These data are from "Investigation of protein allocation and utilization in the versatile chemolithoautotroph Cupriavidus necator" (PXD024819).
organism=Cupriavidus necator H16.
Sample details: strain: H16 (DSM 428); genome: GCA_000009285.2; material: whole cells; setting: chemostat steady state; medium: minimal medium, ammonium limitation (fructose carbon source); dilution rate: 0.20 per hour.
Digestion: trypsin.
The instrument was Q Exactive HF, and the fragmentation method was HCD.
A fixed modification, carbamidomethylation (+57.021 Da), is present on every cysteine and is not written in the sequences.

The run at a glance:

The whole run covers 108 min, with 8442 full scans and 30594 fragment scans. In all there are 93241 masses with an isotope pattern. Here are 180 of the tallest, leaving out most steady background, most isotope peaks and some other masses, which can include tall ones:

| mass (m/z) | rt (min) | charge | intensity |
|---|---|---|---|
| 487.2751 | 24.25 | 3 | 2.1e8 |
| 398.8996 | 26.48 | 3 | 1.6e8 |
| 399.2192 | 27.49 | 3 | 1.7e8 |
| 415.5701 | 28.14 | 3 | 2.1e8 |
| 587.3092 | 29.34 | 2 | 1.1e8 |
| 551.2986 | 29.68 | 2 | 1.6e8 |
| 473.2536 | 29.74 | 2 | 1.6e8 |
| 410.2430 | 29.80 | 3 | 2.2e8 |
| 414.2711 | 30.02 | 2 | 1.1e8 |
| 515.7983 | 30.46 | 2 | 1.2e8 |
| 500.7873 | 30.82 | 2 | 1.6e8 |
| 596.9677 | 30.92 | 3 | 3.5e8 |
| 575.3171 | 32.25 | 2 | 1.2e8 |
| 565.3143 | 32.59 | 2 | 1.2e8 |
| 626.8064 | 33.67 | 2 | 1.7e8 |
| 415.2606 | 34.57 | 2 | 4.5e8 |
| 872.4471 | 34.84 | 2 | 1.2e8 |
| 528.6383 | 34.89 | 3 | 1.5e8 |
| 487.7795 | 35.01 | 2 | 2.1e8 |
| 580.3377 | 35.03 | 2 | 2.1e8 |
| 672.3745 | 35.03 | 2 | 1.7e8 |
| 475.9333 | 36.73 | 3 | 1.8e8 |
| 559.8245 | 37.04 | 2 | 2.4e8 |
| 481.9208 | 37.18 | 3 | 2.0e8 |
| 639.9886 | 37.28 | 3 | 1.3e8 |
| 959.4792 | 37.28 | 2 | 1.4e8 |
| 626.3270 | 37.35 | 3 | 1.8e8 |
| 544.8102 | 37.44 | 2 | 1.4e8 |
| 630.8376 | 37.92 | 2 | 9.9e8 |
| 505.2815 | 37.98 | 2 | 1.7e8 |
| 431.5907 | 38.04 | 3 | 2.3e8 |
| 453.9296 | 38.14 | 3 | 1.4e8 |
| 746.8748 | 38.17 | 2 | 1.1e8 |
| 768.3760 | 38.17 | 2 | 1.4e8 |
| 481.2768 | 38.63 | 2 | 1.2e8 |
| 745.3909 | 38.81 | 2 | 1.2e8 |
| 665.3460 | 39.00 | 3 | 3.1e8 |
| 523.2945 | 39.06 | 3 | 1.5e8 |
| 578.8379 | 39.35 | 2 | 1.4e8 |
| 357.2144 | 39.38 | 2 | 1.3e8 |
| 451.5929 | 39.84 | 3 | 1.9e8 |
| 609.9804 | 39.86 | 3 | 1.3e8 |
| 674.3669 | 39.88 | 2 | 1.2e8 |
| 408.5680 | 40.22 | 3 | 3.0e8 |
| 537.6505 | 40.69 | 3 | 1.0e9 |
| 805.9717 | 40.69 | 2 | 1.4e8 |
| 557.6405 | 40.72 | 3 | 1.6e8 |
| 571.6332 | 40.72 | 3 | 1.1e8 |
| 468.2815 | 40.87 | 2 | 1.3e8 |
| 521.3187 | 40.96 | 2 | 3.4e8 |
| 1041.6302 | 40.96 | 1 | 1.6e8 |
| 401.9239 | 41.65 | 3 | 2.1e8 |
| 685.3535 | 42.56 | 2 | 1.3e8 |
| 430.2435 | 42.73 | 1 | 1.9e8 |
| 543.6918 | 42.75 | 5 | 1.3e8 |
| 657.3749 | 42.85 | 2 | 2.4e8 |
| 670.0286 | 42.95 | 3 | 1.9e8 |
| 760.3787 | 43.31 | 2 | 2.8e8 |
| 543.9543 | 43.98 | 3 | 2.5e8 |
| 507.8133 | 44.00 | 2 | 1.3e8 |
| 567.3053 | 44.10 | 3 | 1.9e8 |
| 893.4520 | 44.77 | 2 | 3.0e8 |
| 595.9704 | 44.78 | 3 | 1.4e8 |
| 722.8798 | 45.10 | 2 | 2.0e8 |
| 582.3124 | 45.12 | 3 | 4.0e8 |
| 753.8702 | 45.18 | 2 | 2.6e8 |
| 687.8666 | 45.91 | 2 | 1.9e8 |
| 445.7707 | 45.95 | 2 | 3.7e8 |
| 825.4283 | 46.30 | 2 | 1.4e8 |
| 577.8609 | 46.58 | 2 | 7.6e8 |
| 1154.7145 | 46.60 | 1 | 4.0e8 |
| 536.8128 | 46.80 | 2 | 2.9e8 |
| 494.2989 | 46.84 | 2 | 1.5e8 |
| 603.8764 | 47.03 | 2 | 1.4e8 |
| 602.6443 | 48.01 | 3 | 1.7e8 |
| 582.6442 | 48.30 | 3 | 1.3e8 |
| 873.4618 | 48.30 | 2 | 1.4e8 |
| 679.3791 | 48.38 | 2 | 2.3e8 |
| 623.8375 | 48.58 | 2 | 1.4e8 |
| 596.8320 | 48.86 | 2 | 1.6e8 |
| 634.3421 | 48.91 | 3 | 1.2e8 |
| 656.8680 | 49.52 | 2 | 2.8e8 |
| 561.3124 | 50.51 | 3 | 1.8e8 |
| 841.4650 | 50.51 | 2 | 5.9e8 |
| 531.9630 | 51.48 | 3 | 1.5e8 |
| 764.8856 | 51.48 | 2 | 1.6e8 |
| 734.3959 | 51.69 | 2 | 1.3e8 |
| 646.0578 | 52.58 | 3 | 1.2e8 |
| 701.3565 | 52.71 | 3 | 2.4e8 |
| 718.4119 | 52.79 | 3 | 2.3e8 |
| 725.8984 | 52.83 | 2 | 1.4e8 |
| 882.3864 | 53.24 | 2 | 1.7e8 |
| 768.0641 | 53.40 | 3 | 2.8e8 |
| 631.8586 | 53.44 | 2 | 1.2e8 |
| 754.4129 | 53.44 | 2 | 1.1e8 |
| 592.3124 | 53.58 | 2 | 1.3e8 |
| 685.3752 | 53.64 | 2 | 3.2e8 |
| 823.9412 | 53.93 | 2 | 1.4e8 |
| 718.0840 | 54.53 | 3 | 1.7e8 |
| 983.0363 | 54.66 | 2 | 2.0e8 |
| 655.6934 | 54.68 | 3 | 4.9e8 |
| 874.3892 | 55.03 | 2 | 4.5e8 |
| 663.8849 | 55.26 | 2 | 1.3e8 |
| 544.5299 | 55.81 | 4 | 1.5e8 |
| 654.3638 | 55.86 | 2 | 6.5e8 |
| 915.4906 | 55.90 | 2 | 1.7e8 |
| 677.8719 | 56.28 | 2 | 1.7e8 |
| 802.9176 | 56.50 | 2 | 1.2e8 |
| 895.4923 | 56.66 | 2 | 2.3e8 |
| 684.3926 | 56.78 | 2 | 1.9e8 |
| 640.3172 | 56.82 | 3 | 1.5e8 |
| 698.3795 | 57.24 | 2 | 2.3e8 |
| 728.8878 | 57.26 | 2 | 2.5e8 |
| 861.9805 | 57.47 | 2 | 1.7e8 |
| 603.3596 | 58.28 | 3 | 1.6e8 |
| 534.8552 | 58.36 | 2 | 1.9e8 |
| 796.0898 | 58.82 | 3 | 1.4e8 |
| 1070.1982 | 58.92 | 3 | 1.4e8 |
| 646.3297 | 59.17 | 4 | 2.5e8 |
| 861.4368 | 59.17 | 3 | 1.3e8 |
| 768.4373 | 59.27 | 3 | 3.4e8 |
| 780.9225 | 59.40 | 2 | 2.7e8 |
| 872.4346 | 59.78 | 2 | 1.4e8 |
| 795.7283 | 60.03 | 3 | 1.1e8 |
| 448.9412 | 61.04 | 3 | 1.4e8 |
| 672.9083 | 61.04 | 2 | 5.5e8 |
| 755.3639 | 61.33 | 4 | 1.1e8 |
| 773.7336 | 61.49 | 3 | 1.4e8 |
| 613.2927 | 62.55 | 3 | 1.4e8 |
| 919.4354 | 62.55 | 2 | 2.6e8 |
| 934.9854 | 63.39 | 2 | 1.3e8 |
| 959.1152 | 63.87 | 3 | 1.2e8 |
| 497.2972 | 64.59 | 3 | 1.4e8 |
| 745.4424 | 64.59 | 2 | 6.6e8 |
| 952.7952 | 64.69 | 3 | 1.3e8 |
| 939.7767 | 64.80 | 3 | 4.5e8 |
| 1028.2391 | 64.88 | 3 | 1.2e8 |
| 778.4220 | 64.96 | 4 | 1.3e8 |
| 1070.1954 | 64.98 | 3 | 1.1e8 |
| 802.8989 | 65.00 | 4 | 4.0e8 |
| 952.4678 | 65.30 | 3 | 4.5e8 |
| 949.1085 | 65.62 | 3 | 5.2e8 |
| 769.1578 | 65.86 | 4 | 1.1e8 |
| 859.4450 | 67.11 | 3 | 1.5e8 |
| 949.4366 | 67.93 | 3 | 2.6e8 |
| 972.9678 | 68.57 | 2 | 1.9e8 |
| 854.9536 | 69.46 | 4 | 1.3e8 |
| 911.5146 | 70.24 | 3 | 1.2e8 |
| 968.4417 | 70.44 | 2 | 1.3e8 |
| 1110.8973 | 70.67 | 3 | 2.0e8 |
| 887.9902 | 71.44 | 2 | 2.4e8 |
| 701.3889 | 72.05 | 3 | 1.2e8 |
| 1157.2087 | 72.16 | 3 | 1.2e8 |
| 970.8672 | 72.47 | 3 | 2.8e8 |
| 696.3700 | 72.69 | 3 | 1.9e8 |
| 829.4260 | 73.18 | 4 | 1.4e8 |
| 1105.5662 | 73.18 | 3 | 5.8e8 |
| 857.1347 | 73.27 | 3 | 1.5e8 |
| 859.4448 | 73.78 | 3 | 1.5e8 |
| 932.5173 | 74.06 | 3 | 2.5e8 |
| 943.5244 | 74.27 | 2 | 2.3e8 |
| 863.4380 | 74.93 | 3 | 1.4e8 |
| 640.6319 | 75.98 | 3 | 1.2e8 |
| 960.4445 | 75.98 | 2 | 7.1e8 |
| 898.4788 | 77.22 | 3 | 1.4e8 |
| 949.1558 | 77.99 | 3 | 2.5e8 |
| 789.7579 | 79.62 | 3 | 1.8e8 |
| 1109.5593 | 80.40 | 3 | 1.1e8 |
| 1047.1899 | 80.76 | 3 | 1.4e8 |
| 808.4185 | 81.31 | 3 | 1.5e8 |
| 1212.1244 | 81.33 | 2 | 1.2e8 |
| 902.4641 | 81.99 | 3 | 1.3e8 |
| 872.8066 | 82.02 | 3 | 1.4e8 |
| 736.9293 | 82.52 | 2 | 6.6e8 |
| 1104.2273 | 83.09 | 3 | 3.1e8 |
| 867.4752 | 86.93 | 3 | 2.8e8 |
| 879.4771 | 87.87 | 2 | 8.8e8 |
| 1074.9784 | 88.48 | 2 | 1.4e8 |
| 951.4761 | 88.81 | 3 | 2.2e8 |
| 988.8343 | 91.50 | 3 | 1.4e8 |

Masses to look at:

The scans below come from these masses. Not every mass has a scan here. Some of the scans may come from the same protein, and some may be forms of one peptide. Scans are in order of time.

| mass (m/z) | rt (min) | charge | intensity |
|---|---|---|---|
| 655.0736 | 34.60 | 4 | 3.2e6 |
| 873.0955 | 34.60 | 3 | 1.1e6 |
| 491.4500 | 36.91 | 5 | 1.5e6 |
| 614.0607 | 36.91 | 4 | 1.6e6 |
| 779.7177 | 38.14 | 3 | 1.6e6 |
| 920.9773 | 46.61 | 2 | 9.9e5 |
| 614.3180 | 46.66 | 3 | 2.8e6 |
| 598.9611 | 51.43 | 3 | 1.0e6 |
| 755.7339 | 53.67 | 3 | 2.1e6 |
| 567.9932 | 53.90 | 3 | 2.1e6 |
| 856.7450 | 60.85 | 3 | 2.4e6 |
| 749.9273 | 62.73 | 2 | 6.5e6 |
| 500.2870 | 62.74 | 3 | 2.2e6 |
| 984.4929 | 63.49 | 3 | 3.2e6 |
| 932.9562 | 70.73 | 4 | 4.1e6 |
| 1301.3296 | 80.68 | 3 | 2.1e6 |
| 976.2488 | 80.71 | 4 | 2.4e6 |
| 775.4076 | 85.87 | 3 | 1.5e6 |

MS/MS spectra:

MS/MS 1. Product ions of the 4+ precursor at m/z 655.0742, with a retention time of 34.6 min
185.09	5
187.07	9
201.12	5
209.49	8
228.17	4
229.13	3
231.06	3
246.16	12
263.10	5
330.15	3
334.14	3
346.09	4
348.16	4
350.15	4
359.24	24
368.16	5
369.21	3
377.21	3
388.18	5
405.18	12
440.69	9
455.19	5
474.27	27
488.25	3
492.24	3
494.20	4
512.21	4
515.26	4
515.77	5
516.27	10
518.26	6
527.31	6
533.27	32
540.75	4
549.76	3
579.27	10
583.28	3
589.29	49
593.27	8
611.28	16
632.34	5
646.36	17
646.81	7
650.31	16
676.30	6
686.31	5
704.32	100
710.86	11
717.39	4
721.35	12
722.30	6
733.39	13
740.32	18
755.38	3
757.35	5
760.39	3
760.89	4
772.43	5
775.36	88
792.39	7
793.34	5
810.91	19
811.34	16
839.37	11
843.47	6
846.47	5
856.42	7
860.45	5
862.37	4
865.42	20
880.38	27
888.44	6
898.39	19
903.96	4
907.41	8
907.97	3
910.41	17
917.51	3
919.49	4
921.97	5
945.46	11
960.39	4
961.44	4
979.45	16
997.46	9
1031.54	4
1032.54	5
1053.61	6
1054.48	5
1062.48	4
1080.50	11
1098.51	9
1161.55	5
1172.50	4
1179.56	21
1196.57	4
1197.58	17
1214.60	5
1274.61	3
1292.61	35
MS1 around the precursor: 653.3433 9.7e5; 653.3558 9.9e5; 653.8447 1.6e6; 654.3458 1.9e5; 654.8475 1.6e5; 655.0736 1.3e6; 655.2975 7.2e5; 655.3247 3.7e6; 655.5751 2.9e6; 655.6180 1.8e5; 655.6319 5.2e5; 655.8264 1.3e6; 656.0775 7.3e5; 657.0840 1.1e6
Peak labels: 246.16 (y2 +AR) | 359.24 (y3 +I) | 474.27 (y4 +D) | 589.29 (y5 +D) | 704.32 (y6 +D) | 775.36 (y7 +A) | 388.18 (y7^2) | 888.44 (y8 +L) | 945.46 (y9 +G) | 1292.61 (y12 +PSY) | 646.81 (y12^2) | 710.86 (y13^2 +K) | 760.39 (y14^2 +V) | 810.91 (y15^2 +T) | 860.45 (y16^2 +V) | 903.96 (y17^2 +S) | 368.16 (b3 +ETH) | 455.19 (b4 +S) | 512.21 (b5 +G) | 611.28 (b6 +V) | 740.32 (b7 +E) | 898.39 (b9 +AS) | 997.46 (b10 +V) | 1098.51 (b11 +T) | 549.76 (b11^2) | 1197.58 (b12 +V) | 755.38 (b15^2 +KPS) | 865.42 (b17^2 +YG) | 921.97 (b18^2 +L) | 229.13 (y2-17) | 686.31 (y6-18) | 757.35 (y7-18) | 1274.61 (y12-18) | 350.15 (b3-18) | 494.20 (b5-18) | 593.27 (b6-18) | 880.38 (b9-18) | 440.69 (b9-18^2) | 979.45 (b10-18) | 1080.50 (b11-18) | 540.75 (b11-18^2) | 1179.56 (b12-18) | 856.42 (b17-18^2) | 583.28 (a6) | 185.09 (int. PS) | 187.07 (int. AD) | 201.12 (int. VT) | 228.17 (int. VK) | 231.06 (int. DD) | 330.15 (int. PSY-18) | 346.09 (int. DDD) | 348.16 (int. PSY) | 405.18 (int. PSYG) | 518.26 (int. PSYGL) | 760.89 (y14^2 13C)
Sequence: ETHSGVEASVTVKPSYGLADDDIAR (0.99)
Protein: Chaperone protein HscA homolog (hscA, Q0KCG7)

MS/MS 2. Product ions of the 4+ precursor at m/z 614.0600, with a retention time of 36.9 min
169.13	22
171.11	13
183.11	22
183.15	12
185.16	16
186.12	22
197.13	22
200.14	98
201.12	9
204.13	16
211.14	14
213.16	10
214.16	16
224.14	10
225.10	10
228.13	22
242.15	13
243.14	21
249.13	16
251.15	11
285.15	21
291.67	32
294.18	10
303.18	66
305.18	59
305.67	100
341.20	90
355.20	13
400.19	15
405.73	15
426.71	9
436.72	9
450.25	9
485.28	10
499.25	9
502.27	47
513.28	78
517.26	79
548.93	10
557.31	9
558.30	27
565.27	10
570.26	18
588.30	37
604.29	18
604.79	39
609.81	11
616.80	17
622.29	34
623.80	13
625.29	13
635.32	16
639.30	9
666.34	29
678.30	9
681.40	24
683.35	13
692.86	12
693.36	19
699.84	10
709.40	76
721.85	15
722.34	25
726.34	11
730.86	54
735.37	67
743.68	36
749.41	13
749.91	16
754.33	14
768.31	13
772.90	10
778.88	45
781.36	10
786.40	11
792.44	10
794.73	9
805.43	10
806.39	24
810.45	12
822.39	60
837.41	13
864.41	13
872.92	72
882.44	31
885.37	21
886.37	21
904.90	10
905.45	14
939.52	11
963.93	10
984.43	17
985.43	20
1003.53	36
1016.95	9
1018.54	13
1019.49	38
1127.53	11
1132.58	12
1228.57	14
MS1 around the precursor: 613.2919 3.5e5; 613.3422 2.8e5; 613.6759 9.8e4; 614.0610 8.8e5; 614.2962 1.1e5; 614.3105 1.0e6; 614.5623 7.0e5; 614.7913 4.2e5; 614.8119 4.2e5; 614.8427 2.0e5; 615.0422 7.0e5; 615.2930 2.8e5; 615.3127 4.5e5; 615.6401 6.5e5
Peak labels: 204.13 (y2 +GK) | 305.18 (y3 +T) | 517.26 (y5 +PD) | 588.30 (y6 +A) | 735.37 (y7 +F) | 882.44 (y8 +F) | 1019.49 (y9 +H) | 1132.58 (y10 +L) | 635.32 (y11^2 +H) | 699.84 (y12^2 +E) | 778.88 (y14^2 +SA) | 822.39 (y15^2 +S) | 872.92 (y16^2 +T) | 794.73 (y22^3) | 400.19 (b4) | 513.28 (b5 +L) | 305.67 (b6^2 +P) | 709.40 (b7 +V) | 355.20 (b7^2) | 810.45 (b8 +T) | 405.73 (b8^2) | 786.40 (b15^2) | 186.12 (y2-18) | 499.25 (y5-18) | 864.41 (y16-17^2) | 792.44 (b8-18) | 485.28 (a5) | 681.40 (a7) | 609.81 (precursor-17^4)
Sequence: AGDRLPVTSSAEHLHFFAPDTGK (0.99)
Protein: sn-glycerol-3-phosphate import ATP-binding protein UgpC (ugpC, Q0K998)

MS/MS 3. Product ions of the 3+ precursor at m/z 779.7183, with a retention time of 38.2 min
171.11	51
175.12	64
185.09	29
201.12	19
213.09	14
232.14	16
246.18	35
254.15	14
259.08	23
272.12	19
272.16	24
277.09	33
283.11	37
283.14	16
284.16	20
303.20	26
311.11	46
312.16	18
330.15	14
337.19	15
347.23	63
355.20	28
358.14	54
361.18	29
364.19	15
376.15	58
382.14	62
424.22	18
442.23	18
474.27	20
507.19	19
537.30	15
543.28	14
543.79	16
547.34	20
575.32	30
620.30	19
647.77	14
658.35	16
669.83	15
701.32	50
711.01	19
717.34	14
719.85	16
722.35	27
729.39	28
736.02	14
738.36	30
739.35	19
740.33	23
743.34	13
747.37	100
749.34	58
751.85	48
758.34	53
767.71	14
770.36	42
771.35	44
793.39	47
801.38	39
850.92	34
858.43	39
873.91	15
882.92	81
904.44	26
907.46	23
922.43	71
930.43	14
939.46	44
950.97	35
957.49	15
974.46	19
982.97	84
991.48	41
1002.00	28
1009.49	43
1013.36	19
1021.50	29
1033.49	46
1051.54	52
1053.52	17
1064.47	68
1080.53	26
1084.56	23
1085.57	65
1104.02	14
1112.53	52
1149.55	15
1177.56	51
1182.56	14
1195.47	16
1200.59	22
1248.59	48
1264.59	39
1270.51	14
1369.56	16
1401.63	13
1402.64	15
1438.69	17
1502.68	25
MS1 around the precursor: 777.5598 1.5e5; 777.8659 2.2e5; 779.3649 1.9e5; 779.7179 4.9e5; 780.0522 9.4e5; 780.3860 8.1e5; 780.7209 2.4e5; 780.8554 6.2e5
Peak labels: 175.12 (y1 +R) | 361.18 (y3 +AD) | 474.27 (y4 +L) | 575.32 (y5 +T) | 722.35 (y6 +M(ox)) | 793.39 (y7 +A) | 922.43 (y8 +E) | 1021.50 (y9 +V) | 1149.55 (y10 +Q) | 1264.59 (y11 +D) | 1401.63 (y12 +H) | 701.32 (y12^2) | 1502.68 (y13 +T) | 751.85 (y13^2) | 801.38 (y14^2 +V) | 882.92 (y15^2 +Y) | 939.46 (y16^2 +L) | 982.97 (y17^2 +S) | 1033.49 (y18^2 +T) | 1112.53 (y20^2 +GT) | 171.11 (b2 +LG) | 272.16 (b3 +T) | 658.35 (y6-64) | 729.39 (y7-64) | 858.43 (y8-64) | 957.49 (y9-64) | 1200.59 (y11-64) | 1438.69 (y13-64) | 719.85 (y13-64^2) | 743.34 (y13-17^2) | 850.92 (y15-64^2) | 873.91 (y15-18^2) | 907.46 (y16-64^2) | 950.97 (y17-64^2) | 974.46 (y17-17^2) | 1080.53 (y20-64^2) | 1104.02 (y20-17^2) | 254.15 (b3-18) | 355.20 (b4-18) | 442.23 (b5-18) | 364.19 (int. SLY) | 1402.64 (y12 13C)
Sequence: LGTTSLYVTHDQVEAM(ox)TLADR (0.99)
Protein: sn-glycerol-3-phosphate import ATP-binding protein UgpC (ugpC, Q0K998)

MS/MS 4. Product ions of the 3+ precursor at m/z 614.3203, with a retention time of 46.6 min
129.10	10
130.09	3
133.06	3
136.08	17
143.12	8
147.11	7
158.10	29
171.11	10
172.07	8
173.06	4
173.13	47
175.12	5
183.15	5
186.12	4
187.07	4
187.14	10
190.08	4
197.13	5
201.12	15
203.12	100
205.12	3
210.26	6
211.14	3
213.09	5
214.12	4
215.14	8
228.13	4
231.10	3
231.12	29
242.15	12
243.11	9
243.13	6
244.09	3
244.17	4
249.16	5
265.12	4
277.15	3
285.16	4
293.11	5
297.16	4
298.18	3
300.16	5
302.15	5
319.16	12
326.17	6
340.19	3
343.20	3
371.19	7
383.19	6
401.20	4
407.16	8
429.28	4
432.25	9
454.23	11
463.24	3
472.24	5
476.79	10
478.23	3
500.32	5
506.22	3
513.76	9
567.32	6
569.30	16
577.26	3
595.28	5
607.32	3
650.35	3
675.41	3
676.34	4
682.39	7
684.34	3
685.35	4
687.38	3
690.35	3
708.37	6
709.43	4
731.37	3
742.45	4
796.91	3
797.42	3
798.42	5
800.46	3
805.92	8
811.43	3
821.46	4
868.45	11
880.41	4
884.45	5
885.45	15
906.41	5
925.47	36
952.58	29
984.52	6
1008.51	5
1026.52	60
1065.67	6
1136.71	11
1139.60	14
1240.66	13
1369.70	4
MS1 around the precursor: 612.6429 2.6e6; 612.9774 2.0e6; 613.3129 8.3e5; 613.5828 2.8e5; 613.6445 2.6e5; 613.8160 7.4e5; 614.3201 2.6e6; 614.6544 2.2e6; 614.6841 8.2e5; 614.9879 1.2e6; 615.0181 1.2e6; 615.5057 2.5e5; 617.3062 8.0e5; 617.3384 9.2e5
Peak labels: 147.11 (y1 +K) | 319.16 (y3 +GD) | 432.25 (y4 +I) | 569.30 (y5 +H) | 285.16 (y5^2) | 682.39 (y6 +I) | 811.43 (y7 +E) | 868.45 (y8 +G) | 925.47 (y9 +G) | 463.24 (y9^2) | 1026.52 (y10 +T) | 513.76 (y10^2) | 1139.60 (y11 +I) | 1240.66 (y12 +T) | 1369.70 (y13 +E) | 685.35 (y13^2) | 805.92 (y16^2 +AGL) | 231.12 (b2 +MV) | 302.15 (b3 +A) | 129.10 (y1-18) | 130.09 (y1-17) | 1008.51 (y10-18) | 676.34 (y13-18^2) | 796.91 (y16-18^2) | 684.34 (b7-18) | 797.42 (b8-18) | 203.12 (a2) | 143.12 (int. VA-28) | 171.11 (int. VA) | 173.06 (int. GD) | 187.07 (int. GE) | 187.14 (int. TI-28) | 197.13 (int. TI-18) | 213.09 (int. ET-18) | 215.14 (int. TI) | 228.13 (int. VAG) | 231.10 (int. ET) | 242.15 (int. AGL) | 243.13 (int. LE) | 244.09 (int. GGE) | 300.16 (int. GLE) | 371.19 (int. AGLE) | 401.20 (int. GLET)
Sequence: MVAGLETITGGEIHIGDK (0.99)
Protein: sn-glycerol-3-phosphate import ATP-binding protein UgpC (ugpC, Q0K998)

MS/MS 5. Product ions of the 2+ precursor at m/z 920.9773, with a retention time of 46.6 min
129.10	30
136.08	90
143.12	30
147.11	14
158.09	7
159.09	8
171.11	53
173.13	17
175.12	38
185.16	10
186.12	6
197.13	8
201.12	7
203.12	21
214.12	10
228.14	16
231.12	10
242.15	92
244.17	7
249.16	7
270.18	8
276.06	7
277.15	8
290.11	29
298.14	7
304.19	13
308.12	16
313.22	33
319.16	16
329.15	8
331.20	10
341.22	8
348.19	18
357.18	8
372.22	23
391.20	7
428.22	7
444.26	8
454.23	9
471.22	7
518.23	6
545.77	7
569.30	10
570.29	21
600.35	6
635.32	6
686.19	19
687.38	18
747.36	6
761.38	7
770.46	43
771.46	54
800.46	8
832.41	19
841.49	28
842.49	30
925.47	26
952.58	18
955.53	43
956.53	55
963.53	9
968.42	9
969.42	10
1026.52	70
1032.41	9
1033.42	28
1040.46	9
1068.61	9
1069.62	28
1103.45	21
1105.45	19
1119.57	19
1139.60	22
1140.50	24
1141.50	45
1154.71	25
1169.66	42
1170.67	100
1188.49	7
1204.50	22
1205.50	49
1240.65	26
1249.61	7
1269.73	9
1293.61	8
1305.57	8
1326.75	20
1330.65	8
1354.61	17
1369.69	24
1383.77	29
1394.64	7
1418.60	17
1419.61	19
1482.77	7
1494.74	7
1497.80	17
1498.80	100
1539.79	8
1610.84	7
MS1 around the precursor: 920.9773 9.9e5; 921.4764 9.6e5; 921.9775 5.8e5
The same neutral mass as scan 4, in a different charge state and at about the same time. The peaks in common include that scan's y1, y3, y5, y9, y10, y11, y12 and y13.
Peak labels: 147.11 (y1 +K) | 319.16 (y3 +GD) | 569.30 (y5 +HI) | 925.47 (y9) | 1026.52 (y10 +T) | 1139.60 (y11 +I) | 1240.65 (y12 +T) | 1369.69 (y13 +E) | 1482.77 (y14 +L) | 1539.79 (y15 +G) | 1610.84 (y16 +A) | 231.12 (b2 +MV) | 129.10 (y1-18) | 454.23 (y9-18^2) | 203.12 (a2)
Sequence: MVAGLETITGGEIHIGDK (0.90)
Protein: sn-glycerol-3-phosphate import ATP-binding protein UgpC (ugpC, Q0K998)

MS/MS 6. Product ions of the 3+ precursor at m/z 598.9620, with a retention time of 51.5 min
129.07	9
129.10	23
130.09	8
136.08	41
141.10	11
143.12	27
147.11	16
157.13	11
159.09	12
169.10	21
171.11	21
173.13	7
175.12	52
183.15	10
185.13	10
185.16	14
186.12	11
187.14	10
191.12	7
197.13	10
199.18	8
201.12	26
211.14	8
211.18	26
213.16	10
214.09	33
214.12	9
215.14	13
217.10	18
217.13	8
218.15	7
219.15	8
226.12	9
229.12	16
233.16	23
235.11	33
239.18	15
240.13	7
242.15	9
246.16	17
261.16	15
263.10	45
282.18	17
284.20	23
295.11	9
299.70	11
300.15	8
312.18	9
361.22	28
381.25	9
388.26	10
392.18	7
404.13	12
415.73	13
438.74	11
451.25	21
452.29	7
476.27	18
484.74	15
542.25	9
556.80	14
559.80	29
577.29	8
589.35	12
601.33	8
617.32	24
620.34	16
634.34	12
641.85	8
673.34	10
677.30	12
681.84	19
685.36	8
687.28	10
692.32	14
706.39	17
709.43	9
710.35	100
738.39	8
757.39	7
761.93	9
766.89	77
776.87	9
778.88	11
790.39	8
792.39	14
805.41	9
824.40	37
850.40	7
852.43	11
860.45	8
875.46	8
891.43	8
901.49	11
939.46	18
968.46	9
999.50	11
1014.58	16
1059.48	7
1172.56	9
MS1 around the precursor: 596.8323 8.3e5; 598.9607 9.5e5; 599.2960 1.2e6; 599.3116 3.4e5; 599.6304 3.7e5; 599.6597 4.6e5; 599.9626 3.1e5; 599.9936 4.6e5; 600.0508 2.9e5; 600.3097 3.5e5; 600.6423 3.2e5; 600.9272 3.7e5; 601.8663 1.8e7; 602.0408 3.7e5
Peak labels: 175.12 (y1 +R) | 361.22 (y3 +SV) | 438.74 (y7^2) | 559.80 (y9^2 +IE) | 617.32 (y10^2 +D) | 681.84 (y11^2 +E) | 710.35 (y12^2 +G) | 766.89 (y13^2 +L) | 824.40 (y14^2 +D) | 263.10 (b2 +FD) | 235.11 (a2) | 300.15 (int. LGE)
Sequence: FDLGEDIEMLRDSVR (0.99)
Protein: Isovaleryl-CoA dehydrogenase, mitochondrial (ivd1, Q0KFA2) (or a close relative)

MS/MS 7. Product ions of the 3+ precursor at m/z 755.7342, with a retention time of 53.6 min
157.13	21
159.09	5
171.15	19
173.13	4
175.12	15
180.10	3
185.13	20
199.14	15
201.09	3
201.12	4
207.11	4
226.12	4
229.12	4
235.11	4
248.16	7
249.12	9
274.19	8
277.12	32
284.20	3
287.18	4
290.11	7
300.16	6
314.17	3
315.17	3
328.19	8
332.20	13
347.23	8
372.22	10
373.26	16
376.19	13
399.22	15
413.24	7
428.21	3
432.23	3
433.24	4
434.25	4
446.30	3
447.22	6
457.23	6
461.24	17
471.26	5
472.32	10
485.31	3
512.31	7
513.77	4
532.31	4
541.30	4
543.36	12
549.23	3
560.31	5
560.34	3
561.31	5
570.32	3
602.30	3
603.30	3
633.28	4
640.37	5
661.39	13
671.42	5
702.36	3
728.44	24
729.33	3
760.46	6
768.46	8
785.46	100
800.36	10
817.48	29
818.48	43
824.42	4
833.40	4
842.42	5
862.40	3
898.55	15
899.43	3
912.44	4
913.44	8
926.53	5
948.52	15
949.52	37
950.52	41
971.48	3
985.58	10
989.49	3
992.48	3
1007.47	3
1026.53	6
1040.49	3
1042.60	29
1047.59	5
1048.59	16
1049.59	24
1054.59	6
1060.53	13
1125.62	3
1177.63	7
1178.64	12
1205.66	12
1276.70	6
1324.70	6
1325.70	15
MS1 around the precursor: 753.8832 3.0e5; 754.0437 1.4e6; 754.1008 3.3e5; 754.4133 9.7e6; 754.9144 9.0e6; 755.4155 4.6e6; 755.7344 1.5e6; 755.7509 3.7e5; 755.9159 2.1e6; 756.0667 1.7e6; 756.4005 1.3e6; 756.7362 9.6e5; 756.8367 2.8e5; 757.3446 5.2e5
Peak labels: 175.12 (y1 +R) | 274.19 (y2 +V) | 373.26 (y3 +V) | 472.32 (y4 +V) | 543.36 (y5 +A) | 671.42 (y6 +Q) | 728.44 (y7 +G) | 785.46 (y8 +G) | 898.55 (y9 +L) | 985.58 (y10 +S) | 1042.60 (y11 +G) | 1205.66 (y12 +Y) | 1276.70 (y13 +A) | 199.14 (b2 +VV) | 328.19 (b3 +E) | 399.22 (b4 +A) | 512.31 (b5 +L) | 640.37 (b7 +GA) | 842.42 (b9 +DS) | 989.49 (b10 +F) | 1060.53 (b11 +A) | 824.42 (b9-18) | 971.48 (b10-18) | 171.15 (a2) | 300.16 (int. VEA) | 314.17 (int. EAL) | 315.17 (int. GSLG) | 413.24 (int. VEAL)
Sequence: VVEALGADSFAYGSLGGQAVVVR (0.99)
Protein: sn-glycerol-3-phosphate import ATP-binding protein UgpC (ugpC, Q0K998)
Probable second peptide in the scan: AIFEVMGVTNVVTK, 2+, precursor 754.41. Ions: 185.13 (b2) | 248.16 (y2) | 332.20 (b3) | 347.23 (y3) | 446.30 (y4) | 461.24 (b4) | 560.31 (b5) | 560.34 (y5) | 661.39 (y6) | 760.46 (y7) | 817.48 (y8) | 948.52 (y9) | 1047.59 (y10)

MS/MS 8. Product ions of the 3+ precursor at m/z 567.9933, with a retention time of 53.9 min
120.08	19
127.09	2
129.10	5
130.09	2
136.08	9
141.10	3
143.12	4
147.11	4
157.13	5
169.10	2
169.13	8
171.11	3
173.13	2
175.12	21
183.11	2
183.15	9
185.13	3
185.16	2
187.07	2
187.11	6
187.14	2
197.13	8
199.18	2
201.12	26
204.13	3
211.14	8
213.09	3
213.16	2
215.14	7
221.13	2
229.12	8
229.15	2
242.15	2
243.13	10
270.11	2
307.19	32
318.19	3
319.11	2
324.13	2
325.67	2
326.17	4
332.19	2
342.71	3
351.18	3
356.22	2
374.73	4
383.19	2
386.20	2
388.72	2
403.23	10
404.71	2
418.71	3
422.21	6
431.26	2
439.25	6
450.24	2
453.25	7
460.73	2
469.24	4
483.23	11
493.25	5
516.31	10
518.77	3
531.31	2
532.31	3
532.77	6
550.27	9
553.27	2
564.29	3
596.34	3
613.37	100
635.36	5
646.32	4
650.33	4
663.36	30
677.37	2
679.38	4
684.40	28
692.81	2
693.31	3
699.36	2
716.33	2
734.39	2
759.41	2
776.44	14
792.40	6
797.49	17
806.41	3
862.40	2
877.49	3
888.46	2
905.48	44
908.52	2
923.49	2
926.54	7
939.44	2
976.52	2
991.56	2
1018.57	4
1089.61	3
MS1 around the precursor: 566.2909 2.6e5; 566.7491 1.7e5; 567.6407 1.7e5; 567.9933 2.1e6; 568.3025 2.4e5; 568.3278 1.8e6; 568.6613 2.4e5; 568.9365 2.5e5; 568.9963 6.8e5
Peak labels: 175.12 (y1 +R) | 403.23 (y3 +LD) | 516.31 (y4 +L) | 613.37 (y5 +P) | 307.19 (y5^2) | 684.40 (y6 +A) | 342.71 (y6^2) | 797.49 (y7 +L) | 926.54 (y8 +E) | 351.18 (b3 +VNH) | 422.21 (b4 +A) | 493.25 (b5 +A) | 550.27 (b6 +G) | 663.36 (b7 +I) | 776.44 (b8 +L) | 388.72 (b8^2) | 905.48 (b9 +E) | 453.25 (b9^2) | 1018.57 (b10 +L) | 1089.61 (b11 +A) | 386.20 (y3-17) | 596.34 (y5-17) | 908.52 (y8-18) | 646.32 (b7-17) | 759.41 (b8-17) | 888.46 (b9-17) | 635.36 (a7) | 877.49 (a9) | 141.10 (int. AP-28) | 143.12 (int. GI-28) | 157.13 (int. LA-28) | 169.10 (int. AP) | 171.11 (int. GI) | 183.15 (int. PL-28) | 185.13 (int. LA) | 201.12 (int. LD-28) | 211.14 (int. PL) | 215.14 (int. LE-28) | 229.12 (int. LD) | 242.15 (int. AGI) | 243.13 (int. LE) | 356.22 (int. ILE)
Sequence: VNHAAGILELAPLLDR (0.99)
Protein: sn-glycerol-3-phosphate import ATP-binding protein UgpC (ugpC, Q0K998)

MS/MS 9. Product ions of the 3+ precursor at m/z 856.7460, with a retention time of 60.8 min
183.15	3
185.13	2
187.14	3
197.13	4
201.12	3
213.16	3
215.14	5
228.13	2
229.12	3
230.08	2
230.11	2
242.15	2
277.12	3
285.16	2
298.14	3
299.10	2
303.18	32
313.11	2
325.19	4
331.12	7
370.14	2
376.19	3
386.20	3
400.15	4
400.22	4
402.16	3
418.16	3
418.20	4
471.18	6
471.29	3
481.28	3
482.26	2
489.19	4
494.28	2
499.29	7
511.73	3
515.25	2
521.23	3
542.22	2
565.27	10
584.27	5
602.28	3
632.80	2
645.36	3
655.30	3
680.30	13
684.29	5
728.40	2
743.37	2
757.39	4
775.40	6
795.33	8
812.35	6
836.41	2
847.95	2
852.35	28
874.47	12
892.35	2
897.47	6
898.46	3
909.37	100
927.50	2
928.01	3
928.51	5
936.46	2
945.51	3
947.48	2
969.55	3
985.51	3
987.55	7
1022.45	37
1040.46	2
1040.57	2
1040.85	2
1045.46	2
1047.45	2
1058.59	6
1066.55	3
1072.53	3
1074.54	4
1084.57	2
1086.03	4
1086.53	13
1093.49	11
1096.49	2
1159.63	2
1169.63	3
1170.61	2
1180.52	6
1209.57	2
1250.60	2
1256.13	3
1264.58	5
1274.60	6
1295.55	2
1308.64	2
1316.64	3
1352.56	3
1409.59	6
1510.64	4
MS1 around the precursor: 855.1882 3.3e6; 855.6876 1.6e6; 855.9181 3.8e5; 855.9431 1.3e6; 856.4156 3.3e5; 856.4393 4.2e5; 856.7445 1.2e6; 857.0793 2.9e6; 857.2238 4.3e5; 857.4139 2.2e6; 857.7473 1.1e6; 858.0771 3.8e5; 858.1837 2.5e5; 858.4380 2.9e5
Peak labels: 303.18 (y2 +QR) | 418.20 (y3 +D) | 565.27 (y4 +F) | 680.30 (y5 +D) | 795.33 (y6 +D) | 852.35 (y7 +G) | 909.37 (y8 +G) | 1022.45 (y9 +L) | 511.73 (y9^2) | 1093.49 (y10 +A) | 1180.52 (y11 +S) | 1295.55 (y12 +D) | 1352.56 (y13 +G) | 1409.59 (y14 +G) | 1510.64 (y15 +T) | 215.14 (b2 +LT) | 400.22 (b4 +QG) | 499.29 (b5 +V) | 775.40 (b7 +FE) | 874.47 (b8 +V) | 987.55 (b9 +L) | 1058.59 (b10 +A) | 1159.63 (b11 +T) | 892.35 (y8-17) | 197.13 (b2-18) | 325.19 (b3-18) | 481.28 (b5-18) | 482.26 (b5-17) | 757.39 (b7-18) | 969.55 (b9-18) | 1040.57 (b10-18) | 187.14 (a2) | 471.29 (a5) | 185.13 (int. LA) | 201.12 (int. EV-28) | 213.16 (int. VL) | 228.13 (int. LGG) | 229.12 (int. EV) | 230.08 (int. GGD) | 230.11 (int. TQ) | 242.15 (int. ALG) | 277.12 (int. FE) | 285.16 (int. QGV) | 331.12 (int. TGGD) | 376.19 (int. VFE) | 386.20 (int. TQGV)
Sequence: LTQGVFEVLATGGDSALGGDDFDQR (0.99)
Protein: Chaperone protein HscA homolog (hscA, Q0KCG7)

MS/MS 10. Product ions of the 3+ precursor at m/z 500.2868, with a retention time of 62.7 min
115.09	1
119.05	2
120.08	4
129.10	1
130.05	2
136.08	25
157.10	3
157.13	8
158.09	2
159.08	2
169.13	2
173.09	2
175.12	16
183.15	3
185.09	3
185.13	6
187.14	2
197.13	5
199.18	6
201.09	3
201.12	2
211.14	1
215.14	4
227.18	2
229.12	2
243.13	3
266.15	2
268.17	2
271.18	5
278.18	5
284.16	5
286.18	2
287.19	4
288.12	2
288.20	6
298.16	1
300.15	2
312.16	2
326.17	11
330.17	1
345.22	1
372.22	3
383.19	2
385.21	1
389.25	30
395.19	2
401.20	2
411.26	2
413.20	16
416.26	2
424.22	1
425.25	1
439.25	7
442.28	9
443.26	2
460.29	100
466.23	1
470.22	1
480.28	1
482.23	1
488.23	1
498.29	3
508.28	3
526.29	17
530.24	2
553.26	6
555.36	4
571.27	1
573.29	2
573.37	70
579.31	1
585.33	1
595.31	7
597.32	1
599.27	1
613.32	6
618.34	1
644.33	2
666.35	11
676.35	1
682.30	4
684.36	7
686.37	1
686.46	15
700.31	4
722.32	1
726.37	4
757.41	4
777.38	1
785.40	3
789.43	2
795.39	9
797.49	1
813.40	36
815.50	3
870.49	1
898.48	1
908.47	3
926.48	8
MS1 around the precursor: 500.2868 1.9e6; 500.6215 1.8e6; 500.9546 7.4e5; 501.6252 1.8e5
Peak labels: 175.12 (y1 +R) | 288.20 (y2 +L) | 389.25 (y3 +T) | 460.29 (y4 +A) | 573.37 (y5 +L) | 287.19 (y5^2) | 686.46 (y6 +I) | 815.50 (y7 +E) | 185.09 (b2 +SP) | 284.16 (b3 +V) | 413.20 (b4 +E) | 526.29 (b5 +I) | 613.32 (b6 +S) | 684.36 (b7 +A) | 813.40 (b8 +E) | 926.48 (b9 +I) | 158.09 (y1-17) | 271.18 (y2-17) | 372.22 (y3-17) | 442.28 (y4-18) | 443.26 (y4-17) | 555.36 (y5-18) | 278.18 (y5-18^2) | 797.49 (y7-18) | 266.15 (b3-18) | 395.19 (b4-18) | 508.28 (b5-18) | 595.31 (b6-18) | 666.35 (b7-18) | 795.39 (b8-18) | 908.47 (b9-18) | 157.10 (a2) | 385.21 (a4) | 498.29 (a5) | 585.33 (a6) | 785.40 (a8) | 898.48 (a9) | 157.13 (int. LA-28) | 159.08 (int. SA) | 169.13 (int. PV-28) | 173.09 (int. AT) | 185.13 (int. LA) | 187.14 (int. TL-28) | 197.13 (int. PV) | 199.18 (int. IL-28) | 201.09 (int. AE) | 201.12 (int. IS) | 215.14 (int. TL) | 227.18 (int. IL) | 229.12 (int. VE) | 243.13 (int. EI) | 268.17 (int. LAT-18) | 286.18 (int. LAT) | 288.12 (int. SAE) | 312.16 (int. EIS-18) | 326.17 (int. PVE) | 330.17 (int. EIS) | 401.20 (int. EISA) | 439.25 (int. PVEI) | 597.32 (int. PVEISA)
Sequence: SPVEISAEILATLR (0.99)
Protein: Chaperone protein HscA homolog (hscA, Q0KCG7)

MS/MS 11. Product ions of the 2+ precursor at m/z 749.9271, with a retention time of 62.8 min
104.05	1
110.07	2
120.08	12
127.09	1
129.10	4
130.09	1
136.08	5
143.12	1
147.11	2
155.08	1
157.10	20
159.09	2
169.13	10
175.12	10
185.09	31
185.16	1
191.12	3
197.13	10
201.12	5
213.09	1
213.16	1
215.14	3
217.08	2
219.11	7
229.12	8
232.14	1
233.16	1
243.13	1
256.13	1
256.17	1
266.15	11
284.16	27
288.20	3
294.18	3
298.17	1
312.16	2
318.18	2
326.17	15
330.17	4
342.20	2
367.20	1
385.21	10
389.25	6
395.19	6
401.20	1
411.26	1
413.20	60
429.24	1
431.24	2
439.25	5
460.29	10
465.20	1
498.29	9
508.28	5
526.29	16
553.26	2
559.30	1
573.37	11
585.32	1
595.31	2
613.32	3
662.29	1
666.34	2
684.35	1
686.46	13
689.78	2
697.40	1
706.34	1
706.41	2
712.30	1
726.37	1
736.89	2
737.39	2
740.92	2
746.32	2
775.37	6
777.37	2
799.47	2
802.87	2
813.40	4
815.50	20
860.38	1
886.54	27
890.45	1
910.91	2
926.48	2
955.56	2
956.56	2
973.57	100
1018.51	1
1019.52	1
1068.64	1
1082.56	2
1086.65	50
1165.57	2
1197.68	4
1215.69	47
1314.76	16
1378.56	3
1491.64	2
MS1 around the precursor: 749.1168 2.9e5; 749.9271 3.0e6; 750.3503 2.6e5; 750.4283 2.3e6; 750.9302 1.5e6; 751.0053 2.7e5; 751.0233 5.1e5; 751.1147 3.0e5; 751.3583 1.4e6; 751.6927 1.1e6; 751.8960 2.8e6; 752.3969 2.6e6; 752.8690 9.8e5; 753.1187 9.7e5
The same neutral mass as scan 10, in a different charge state and at about the same time. Shared peaks include that scan's b9, y1, y2, y3, y4, y5, y6 and y7.
Peak labels: 175.12 (y1 +R) | 288.20 (y2 +L) | 389.25 (y3 +T) | 460.29 (y4 +A) | 573.37 (y5 +L) | 686.46 (y6 +I) | 815.50 (y7 +E) | 886.54 (y8 +A) | 973.57 (y9 +S) | 1086.65 (y10 +I) | 1215.69 (y11 +E) | 1314.76 (y12 +V) | 706.41 (y13^2 +P) | 185.09 (b2 +SP) | 284.16 (b3 +V) | 413.20 (b4 +E) | 526.29 (b5 +I) | 613.32 (b6 +S) | 684.35 (b7 +A) | 813.40 (b8 +E) | 926.48 (b9 +I) | 955.56 (y9-18) | 1068.64 (y10-18) | 1197.68 (y11-18) | 697.40 (y13-18^2) | 266.15 (b3-18) | 395.19 (b4-18) | 508.28 (b5-18) | 595.31 (b6-18) | 666.34 (b7-18) | 157.10 (a2) | 256.17 (a3) | 385.21 (a4) | 498.29 (a5) | 585.32 (a6) | 740.92 (precursor-18^2) | 169.13 (int. PV-28) | 197.13 (int. PV) | 201.12 (int. IS) | 215.14 (int. TL) | 229.12 (int. VE) | 243.13 (int. EI) | 312.16 (int. EIS-18) | 326.17 (int. PVE) | 330.17 (int. EIS) | 342.20 (int. VEI) | 401.20 (int. EISA) | 429.24 (int. VEIS) | 439.25 (int. PVEI) | 956.56 (y9-18 13C)
Sequence: SPVEISAEILATLR (0.99)
Protein: Chaperone protein HscA homolog (hscA, Q0KCG7)

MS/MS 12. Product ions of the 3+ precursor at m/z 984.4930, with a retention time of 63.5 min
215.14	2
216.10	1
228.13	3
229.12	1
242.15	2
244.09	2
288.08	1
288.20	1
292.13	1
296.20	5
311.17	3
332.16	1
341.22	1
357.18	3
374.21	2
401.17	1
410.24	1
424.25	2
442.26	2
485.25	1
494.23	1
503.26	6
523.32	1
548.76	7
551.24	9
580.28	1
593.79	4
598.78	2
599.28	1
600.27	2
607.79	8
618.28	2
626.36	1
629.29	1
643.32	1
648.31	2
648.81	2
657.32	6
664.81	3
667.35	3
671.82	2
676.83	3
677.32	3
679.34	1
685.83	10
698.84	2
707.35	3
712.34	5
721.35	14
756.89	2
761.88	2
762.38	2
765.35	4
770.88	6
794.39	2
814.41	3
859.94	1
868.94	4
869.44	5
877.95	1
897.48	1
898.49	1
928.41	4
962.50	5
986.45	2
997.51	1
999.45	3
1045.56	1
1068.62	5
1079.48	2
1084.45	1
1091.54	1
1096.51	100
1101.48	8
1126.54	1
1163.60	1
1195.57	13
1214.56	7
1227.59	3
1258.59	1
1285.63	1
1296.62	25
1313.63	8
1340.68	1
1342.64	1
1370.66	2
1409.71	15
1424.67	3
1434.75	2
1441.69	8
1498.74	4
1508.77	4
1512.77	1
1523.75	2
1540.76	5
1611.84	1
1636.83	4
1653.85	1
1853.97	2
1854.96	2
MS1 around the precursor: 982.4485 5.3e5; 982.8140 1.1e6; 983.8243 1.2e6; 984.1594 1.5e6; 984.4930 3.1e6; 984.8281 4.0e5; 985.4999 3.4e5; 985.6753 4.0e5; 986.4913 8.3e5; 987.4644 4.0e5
Peak labels: 374.21 (y3 +AQR) | 503.26 (y4 +E) | 618.28 (y5 +D) | 765.35 (y6 +F) | 928.41 (y7 +Y) | 999.45 (y8 +A) | 1096.51 (y9 +P) | 548.76 (y9^2) | 1195.57 (y10 +V) | 1296.62 (y11 +T) | 648.81 (y11^2) | 1409.71 (y12 +I) | 1508.77 (y13 +V) | 1636.83 (y15 +GA) | 485.25 (b4) | 600.27 (b5 +D) | 814.41 (b7 +TL) | 986.45 (b9 +GD) | 1101.48 (b10 +D) | 551.24 (b10^2) | 1214.56 (b11 +L) | 607.79 (b11^2) | 1313.63 (b12 +V) | 657.32 (b12^2) | 1370.66 (b13 +G) | 685.83 (b13^2) | 1441.69 (b14 +A) | 721.35 (b14^2) | 1540.76 (b15 +V) | 770.88 (b15^2) | 1653.85 (b16 +I) | 877.95 (b17^2 +T) | 1853.97 (b18 +V) | 1079.48 (y9-17) | 859.94 (y16-17^2) | 292.13 (b5-17^2) | 1084.45 (b10-17) | 598.78 (b11-18^2) | 599.28 (b11-17^2) | 648.31 (b12-18^2) | 676.83 (b13-18^2) | 677.32 (b13-17^2) | 1424.67 (b14-17) | 712.34 (b14-18^2) | 761.88 (b15-18^2) | 868.94 (b17-18^2) | 1285.63 (a12) | 1512.77 (a15) | 215.14 (int. TL) | 228.13 (int. VGA) | 229.12 (int. DL) | 288.08 (int. GDD) | 332.16 (int. PAY) | 341.22 (int. LVGA) | 401.17 (int. LGDD) | 762.38 (b15-18^2 13C) | 869.44 (b17-18^2 13C) | 1854.96 (b18 13C)
Sequence: QRAEDTLGDDLVGAVITVPAYFDEAQR at M+2 (0.99)
Protein: Chaperone protein HscA homolog (hscA, Q0KCG7)

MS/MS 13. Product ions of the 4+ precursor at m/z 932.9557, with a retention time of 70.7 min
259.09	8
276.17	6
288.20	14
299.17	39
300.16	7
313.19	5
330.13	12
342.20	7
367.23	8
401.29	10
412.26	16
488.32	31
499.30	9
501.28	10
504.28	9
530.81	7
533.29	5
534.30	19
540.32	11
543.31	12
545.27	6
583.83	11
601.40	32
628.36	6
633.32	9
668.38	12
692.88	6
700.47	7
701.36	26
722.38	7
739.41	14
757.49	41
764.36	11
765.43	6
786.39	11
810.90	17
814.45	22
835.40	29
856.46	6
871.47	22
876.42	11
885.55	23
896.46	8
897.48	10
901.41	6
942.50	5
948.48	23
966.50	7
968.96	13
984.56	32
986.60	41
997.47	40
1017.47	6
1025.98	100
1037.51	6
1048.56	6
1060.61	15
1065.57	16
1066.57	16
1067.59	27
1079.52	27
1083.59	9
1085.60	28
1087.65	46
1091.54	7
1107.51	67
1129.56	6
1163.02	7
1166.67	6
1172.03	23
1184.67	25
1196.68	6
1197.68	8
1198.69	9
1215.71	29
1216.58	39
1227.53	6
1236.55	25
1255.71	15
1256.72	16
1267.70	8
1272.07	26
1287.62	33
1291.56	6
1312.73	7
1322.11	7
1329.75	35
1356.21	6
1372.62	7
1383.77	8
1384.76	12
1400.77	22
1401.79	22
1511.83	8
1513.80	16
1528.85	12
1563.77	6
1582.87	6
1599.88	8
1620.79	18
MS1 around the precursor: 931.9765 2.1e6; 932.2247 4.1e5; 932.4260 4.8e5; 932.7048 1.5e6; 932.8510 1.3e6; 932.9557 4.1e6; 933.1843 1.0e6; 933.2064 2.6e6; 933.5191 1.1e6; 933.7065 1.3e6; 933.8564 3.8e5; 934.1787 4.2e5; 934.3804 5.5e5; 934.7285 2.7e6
Peak labels: 504.28 (y4) | 633.32 (y5 +E) | 764.36 (y6 +M) | 835.40 (y7 +A) | 948.48 (y8 +I) | 1079.52 (y9 +M) | 1216.58 (y10 +H) | 1287.62 (y11 +A) | 1563.77 (y13 +YL) | 1620.79 (y14 +G) | 810.90 (y14^2) | 876.42 (y15^2 +M) | 968.96 (y17^2 +AN) | 997.47 (y18^2 +G) | 1025.98 (y19^2 +G) | 1107.51 (y20^2 +Y) | 1172.03 (y21^2 +E) | 1236.55 (y22^2 +E) | 1272.07 (y23^2 +A) | 545.27 (b5) | 701.36 (b7 +GV) | 814.45 (b8 +L) | 871.47 (b9 +G) | 984.56 (b10 +I) | 1085.60 (b11 +T) | 543.31 (b11^2) | 1184.67 (b12 +V) | 1255.71 (b13 +A) | 628.36 (b13^2) | 1384.76 (b14 +E) | 692.88 (b14^2) | 1513.80 (b15 +E) | 1017.47 (y19-17^2) | 1163.02 (y21-18^2) | 1067.59 (b11-18) | 534.30 (b11-18^2) | 1166.67 (b12-18) | 583.83 (b12-18^2) | 259.09 (int. EE) | 300.16 (int. VAE) | 330.13 (int. AEE) | 1256.72 (b13 13C)
Sequence: KMGDLGVLGITVAEEYGGANMGYLAHMIAMEEISR at M+2 (0.99)
Protein: Isovaleryl-CoA dehydrogenase, mitochondrial (ivd1, Q0KFA2)

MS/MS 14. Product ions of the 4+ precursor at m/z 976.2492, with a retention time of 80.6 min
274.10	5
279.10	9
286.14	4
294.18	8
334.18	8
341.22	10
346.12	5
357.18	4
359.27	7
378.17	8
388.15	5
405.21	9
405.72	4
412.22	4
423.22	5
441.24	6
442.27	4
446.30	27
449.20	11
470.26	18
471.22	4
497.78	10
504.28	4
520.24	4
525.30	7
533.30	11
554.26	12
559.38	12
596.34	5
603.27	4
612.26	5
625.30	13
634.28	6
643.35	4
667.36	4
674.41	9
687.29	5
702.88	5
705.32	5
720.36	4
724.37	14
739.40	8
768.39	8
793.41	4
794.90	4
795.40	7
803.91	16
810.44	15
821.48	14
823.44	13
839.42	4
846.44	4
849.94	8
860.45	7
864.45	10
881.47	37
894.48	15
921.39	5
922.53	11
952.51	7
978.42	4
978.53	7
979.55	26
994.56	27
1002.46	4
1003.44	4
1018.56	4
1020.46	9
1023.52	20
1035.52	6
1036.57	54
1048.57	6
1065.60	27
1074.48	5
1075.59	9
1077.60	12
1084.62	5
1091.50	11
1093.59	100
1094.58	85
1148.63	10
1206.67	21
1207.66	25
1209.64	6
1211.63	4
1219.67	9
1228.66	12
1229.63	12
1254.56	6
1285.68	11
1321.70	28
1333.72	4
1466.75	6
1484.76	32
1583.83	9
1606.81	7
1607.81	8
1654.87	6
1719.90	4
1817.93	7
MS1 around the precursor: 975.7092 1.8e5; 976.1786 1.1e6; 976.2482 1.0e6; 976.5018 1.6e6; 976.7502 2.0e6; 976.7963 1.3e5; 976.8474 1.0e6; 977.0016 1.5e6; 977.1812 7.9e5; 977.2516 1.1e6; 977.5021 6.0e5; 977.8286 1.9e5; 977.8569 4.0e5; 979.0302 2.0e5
Peak labels: 359.27 (y3 +VLK) | 446.30 (y4 +S) | 559.38 (y5 +I) | 674.41 (y6 +D) | 821.48 (y7 +F) | 922.53 (y8 +T) | 979.55 (y9 +G) | 1036.57 (y10 +G) | 1093.59 (y11 +G) | 1206.67 (y12 +L) | 1321.70 (y13 +D) | 1484.76 (y14 +Y) | 1583.83 (y15 +V) | 1654.87 (y16 +A) | 1817.93 (y17 +Y) | 341.22 (b3 +LLN) | 470.26 (b4 +E) | 739.40 (b7 +PTA) | 810.44 (b8 +A) | 881.47 (b9 +A) | 994.56 (b10 +I) | 1065.60 (b11 +A) | 1228.66 (b12 +Y) | 1285.68 (b13 +G) | 1018.56 (y10-18) | 1075.59 (y11-18) | 1466.75 (y14-18) | 793.41 (b8-17) | 864.45 (b9-17) | 1048.57 (b11-17) | 1211.63 (b12-17) | 442.27 (a4) | 274.10 (int. SEG) | 279.10 (int. YD) | 286.14 (int. GLD) | 334.18 (int. YGL) | 357.18 (int. LNE) | 378.17 (int. VYD) | 388.15 (int. DNAS) | 405.21 (int. IAYG) | 412.22 (int. PTAAA) | 449.20 (int. YGLD) | 525.30 (int. PTAAAI)
Sequence: LLNEPTAAAIAYGLDNASEGIYAVYDLGGGTFDISVLK (0.99)
Protein: Chaperone protein HscA homolog (hscA, Q0KCG7)

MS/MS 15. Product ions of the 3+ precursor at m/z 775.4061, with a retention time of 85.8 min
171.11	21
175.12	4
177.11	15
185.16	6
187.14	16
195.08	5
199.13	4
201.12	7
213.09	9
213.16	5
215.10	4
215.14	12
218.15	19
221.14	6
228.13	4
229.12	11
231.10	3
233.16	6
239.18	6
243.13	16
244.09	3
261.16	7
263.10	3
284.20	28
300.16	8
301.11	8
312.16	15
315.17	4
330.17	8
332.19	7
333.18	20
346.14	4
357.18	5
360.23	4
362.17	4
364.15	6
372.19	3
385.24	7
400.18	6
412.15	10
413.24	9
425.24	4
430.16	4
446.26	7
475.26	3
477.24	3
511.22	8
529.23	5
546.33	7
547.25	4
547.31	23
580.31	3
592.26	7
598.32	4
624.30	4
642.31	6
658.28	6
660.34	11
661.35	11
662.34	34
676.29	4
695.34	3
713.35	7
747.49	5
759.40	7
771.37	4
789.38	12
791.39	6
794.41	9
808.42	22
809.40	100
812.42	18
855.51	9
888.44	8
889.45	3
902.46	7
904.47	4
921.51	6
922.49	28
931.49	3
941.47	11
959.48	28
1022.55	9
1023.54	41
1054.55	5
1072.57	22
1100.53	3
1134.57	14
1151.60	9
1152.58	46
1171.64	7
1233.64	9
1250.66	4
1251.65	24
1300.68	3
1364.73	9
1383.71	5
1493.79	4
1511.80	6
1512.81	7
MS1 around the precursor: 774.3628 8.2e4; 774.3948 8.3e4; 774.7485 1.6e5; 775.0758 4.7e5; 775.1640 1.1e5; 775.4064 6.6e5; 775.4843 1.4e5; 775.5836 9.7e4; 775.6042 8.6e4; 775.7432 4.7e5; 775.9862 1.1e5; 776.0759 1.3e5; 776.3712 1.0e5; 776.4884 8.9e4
Peak labels: -
Sequence: no peptide assigned
Some peaks fit a peptide that may have been co-isolated: GLLEGGADVFLVETIFDTLNAK, 3+, precursor 774.75. Ions: 171.11 (b2) | 218.15 (y2) | 284.20 (b3) | 332.19 (y3) | 413.24 (b4) | 546.33 (y5) | 598.32 (b7) | 661.35 (y6) | 713.35 (b8) | 808.42 (y7) | 812.42 (b9) | 921.51 (y8) | 959.48 (b10) | 1022.55 (y9) | 1072.57 (b11) | 1151.60 (y10) | 1171.64 (b12) | 1250.66 (y11) | 1300.68 (b13)

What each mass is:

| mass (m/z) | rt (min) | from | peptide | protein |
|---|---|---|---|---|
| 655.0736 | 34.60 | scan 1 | ETHSGVEASVTVKPSYGLADDDIAR | hscA |
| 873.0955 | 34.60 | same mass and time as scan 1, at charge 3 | ETHSGVEASVTVKPSYGLADDDIAR | hscA |
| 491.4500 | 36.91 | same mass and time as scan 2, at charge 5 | AGDRLPVTSSAEHLHFFAPDTGK | ugpC |
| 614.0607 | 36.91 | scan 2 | AGDRLPVTSSAEHLHFFAPDTGK | ugpC |
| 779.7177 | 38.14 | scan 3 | LGTTSLYVTHDQVEAM(ox)TLADR | ugpC |
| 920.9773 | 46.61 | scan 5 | MVAGLETITGGEIHIGDK | ugpC |
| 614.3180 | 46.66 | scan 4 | MVAGLETITGGEIHIGDK | ugpC |
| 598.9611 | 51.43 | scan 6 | FDLGEDIEMLRDSVR | ivd1 (or a close relative) |
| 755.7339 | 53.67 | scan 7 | VVEALGADSFAYGSLGGQAVVVR | ugpC |
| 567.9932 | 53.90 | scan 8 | VNHAAGILELAPLLDR | ugpC |
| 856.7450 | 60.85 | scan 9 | LTQGVFEVLATGGDSALGGDDFDQR | hscA |
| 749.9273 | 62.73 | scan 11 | SPVEISAEILATLR | hscA |
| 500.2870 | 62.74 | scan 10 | SPVEISAEILATLR | hscA |
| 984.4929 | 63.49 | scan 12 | QRAEDTLGDDLVGAVITVPAYFDEAQR at M+2 | hscA |
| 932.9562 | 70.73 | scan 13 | KMGDLGVLGITVAEEYGGANMGYLAHMIAMEEISR at M+2 | ivd1 |
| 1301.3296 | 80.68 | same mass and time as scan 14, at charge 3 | LLNEPTAAAIAYGLDNASEGIYAVYDLGGGTFDISVLK | hscA |
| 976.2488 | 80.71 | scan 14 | LLNEPTAAAIAYGLDNASEGIYAVYDLGGGTFDISVLK | hscA |
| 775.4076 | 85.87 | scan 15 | unassigned | - |

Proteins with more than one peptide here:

- Scans 1, 9, 10, 11, 12 and 14: 5 peptides of Chaperone protein HscA homolog (hscA, Q0KCG7). These scans cover residues 124-164, 181-243 and 491-515 of its 621 residues.
- Scans 2, 3, 4, 5, 7 and 8: 5 peptides of sn-glycerol-3-phosphate import ATP-binding protein UgpC (ugpC, Q0K998). These scans cover residues 49-66, 115-130, 184-204, 309-331 and 340-362 of its 366 residues.
- Scans 6 and 13: 2 peptides of Isovaleryl-CoA dehydrogenase, mitochondrial (ivd1, Q0KFA2). These scans cover residues 9-23 and 50-84 of its 393 residues. 1 of the peptides could also come from a close relative.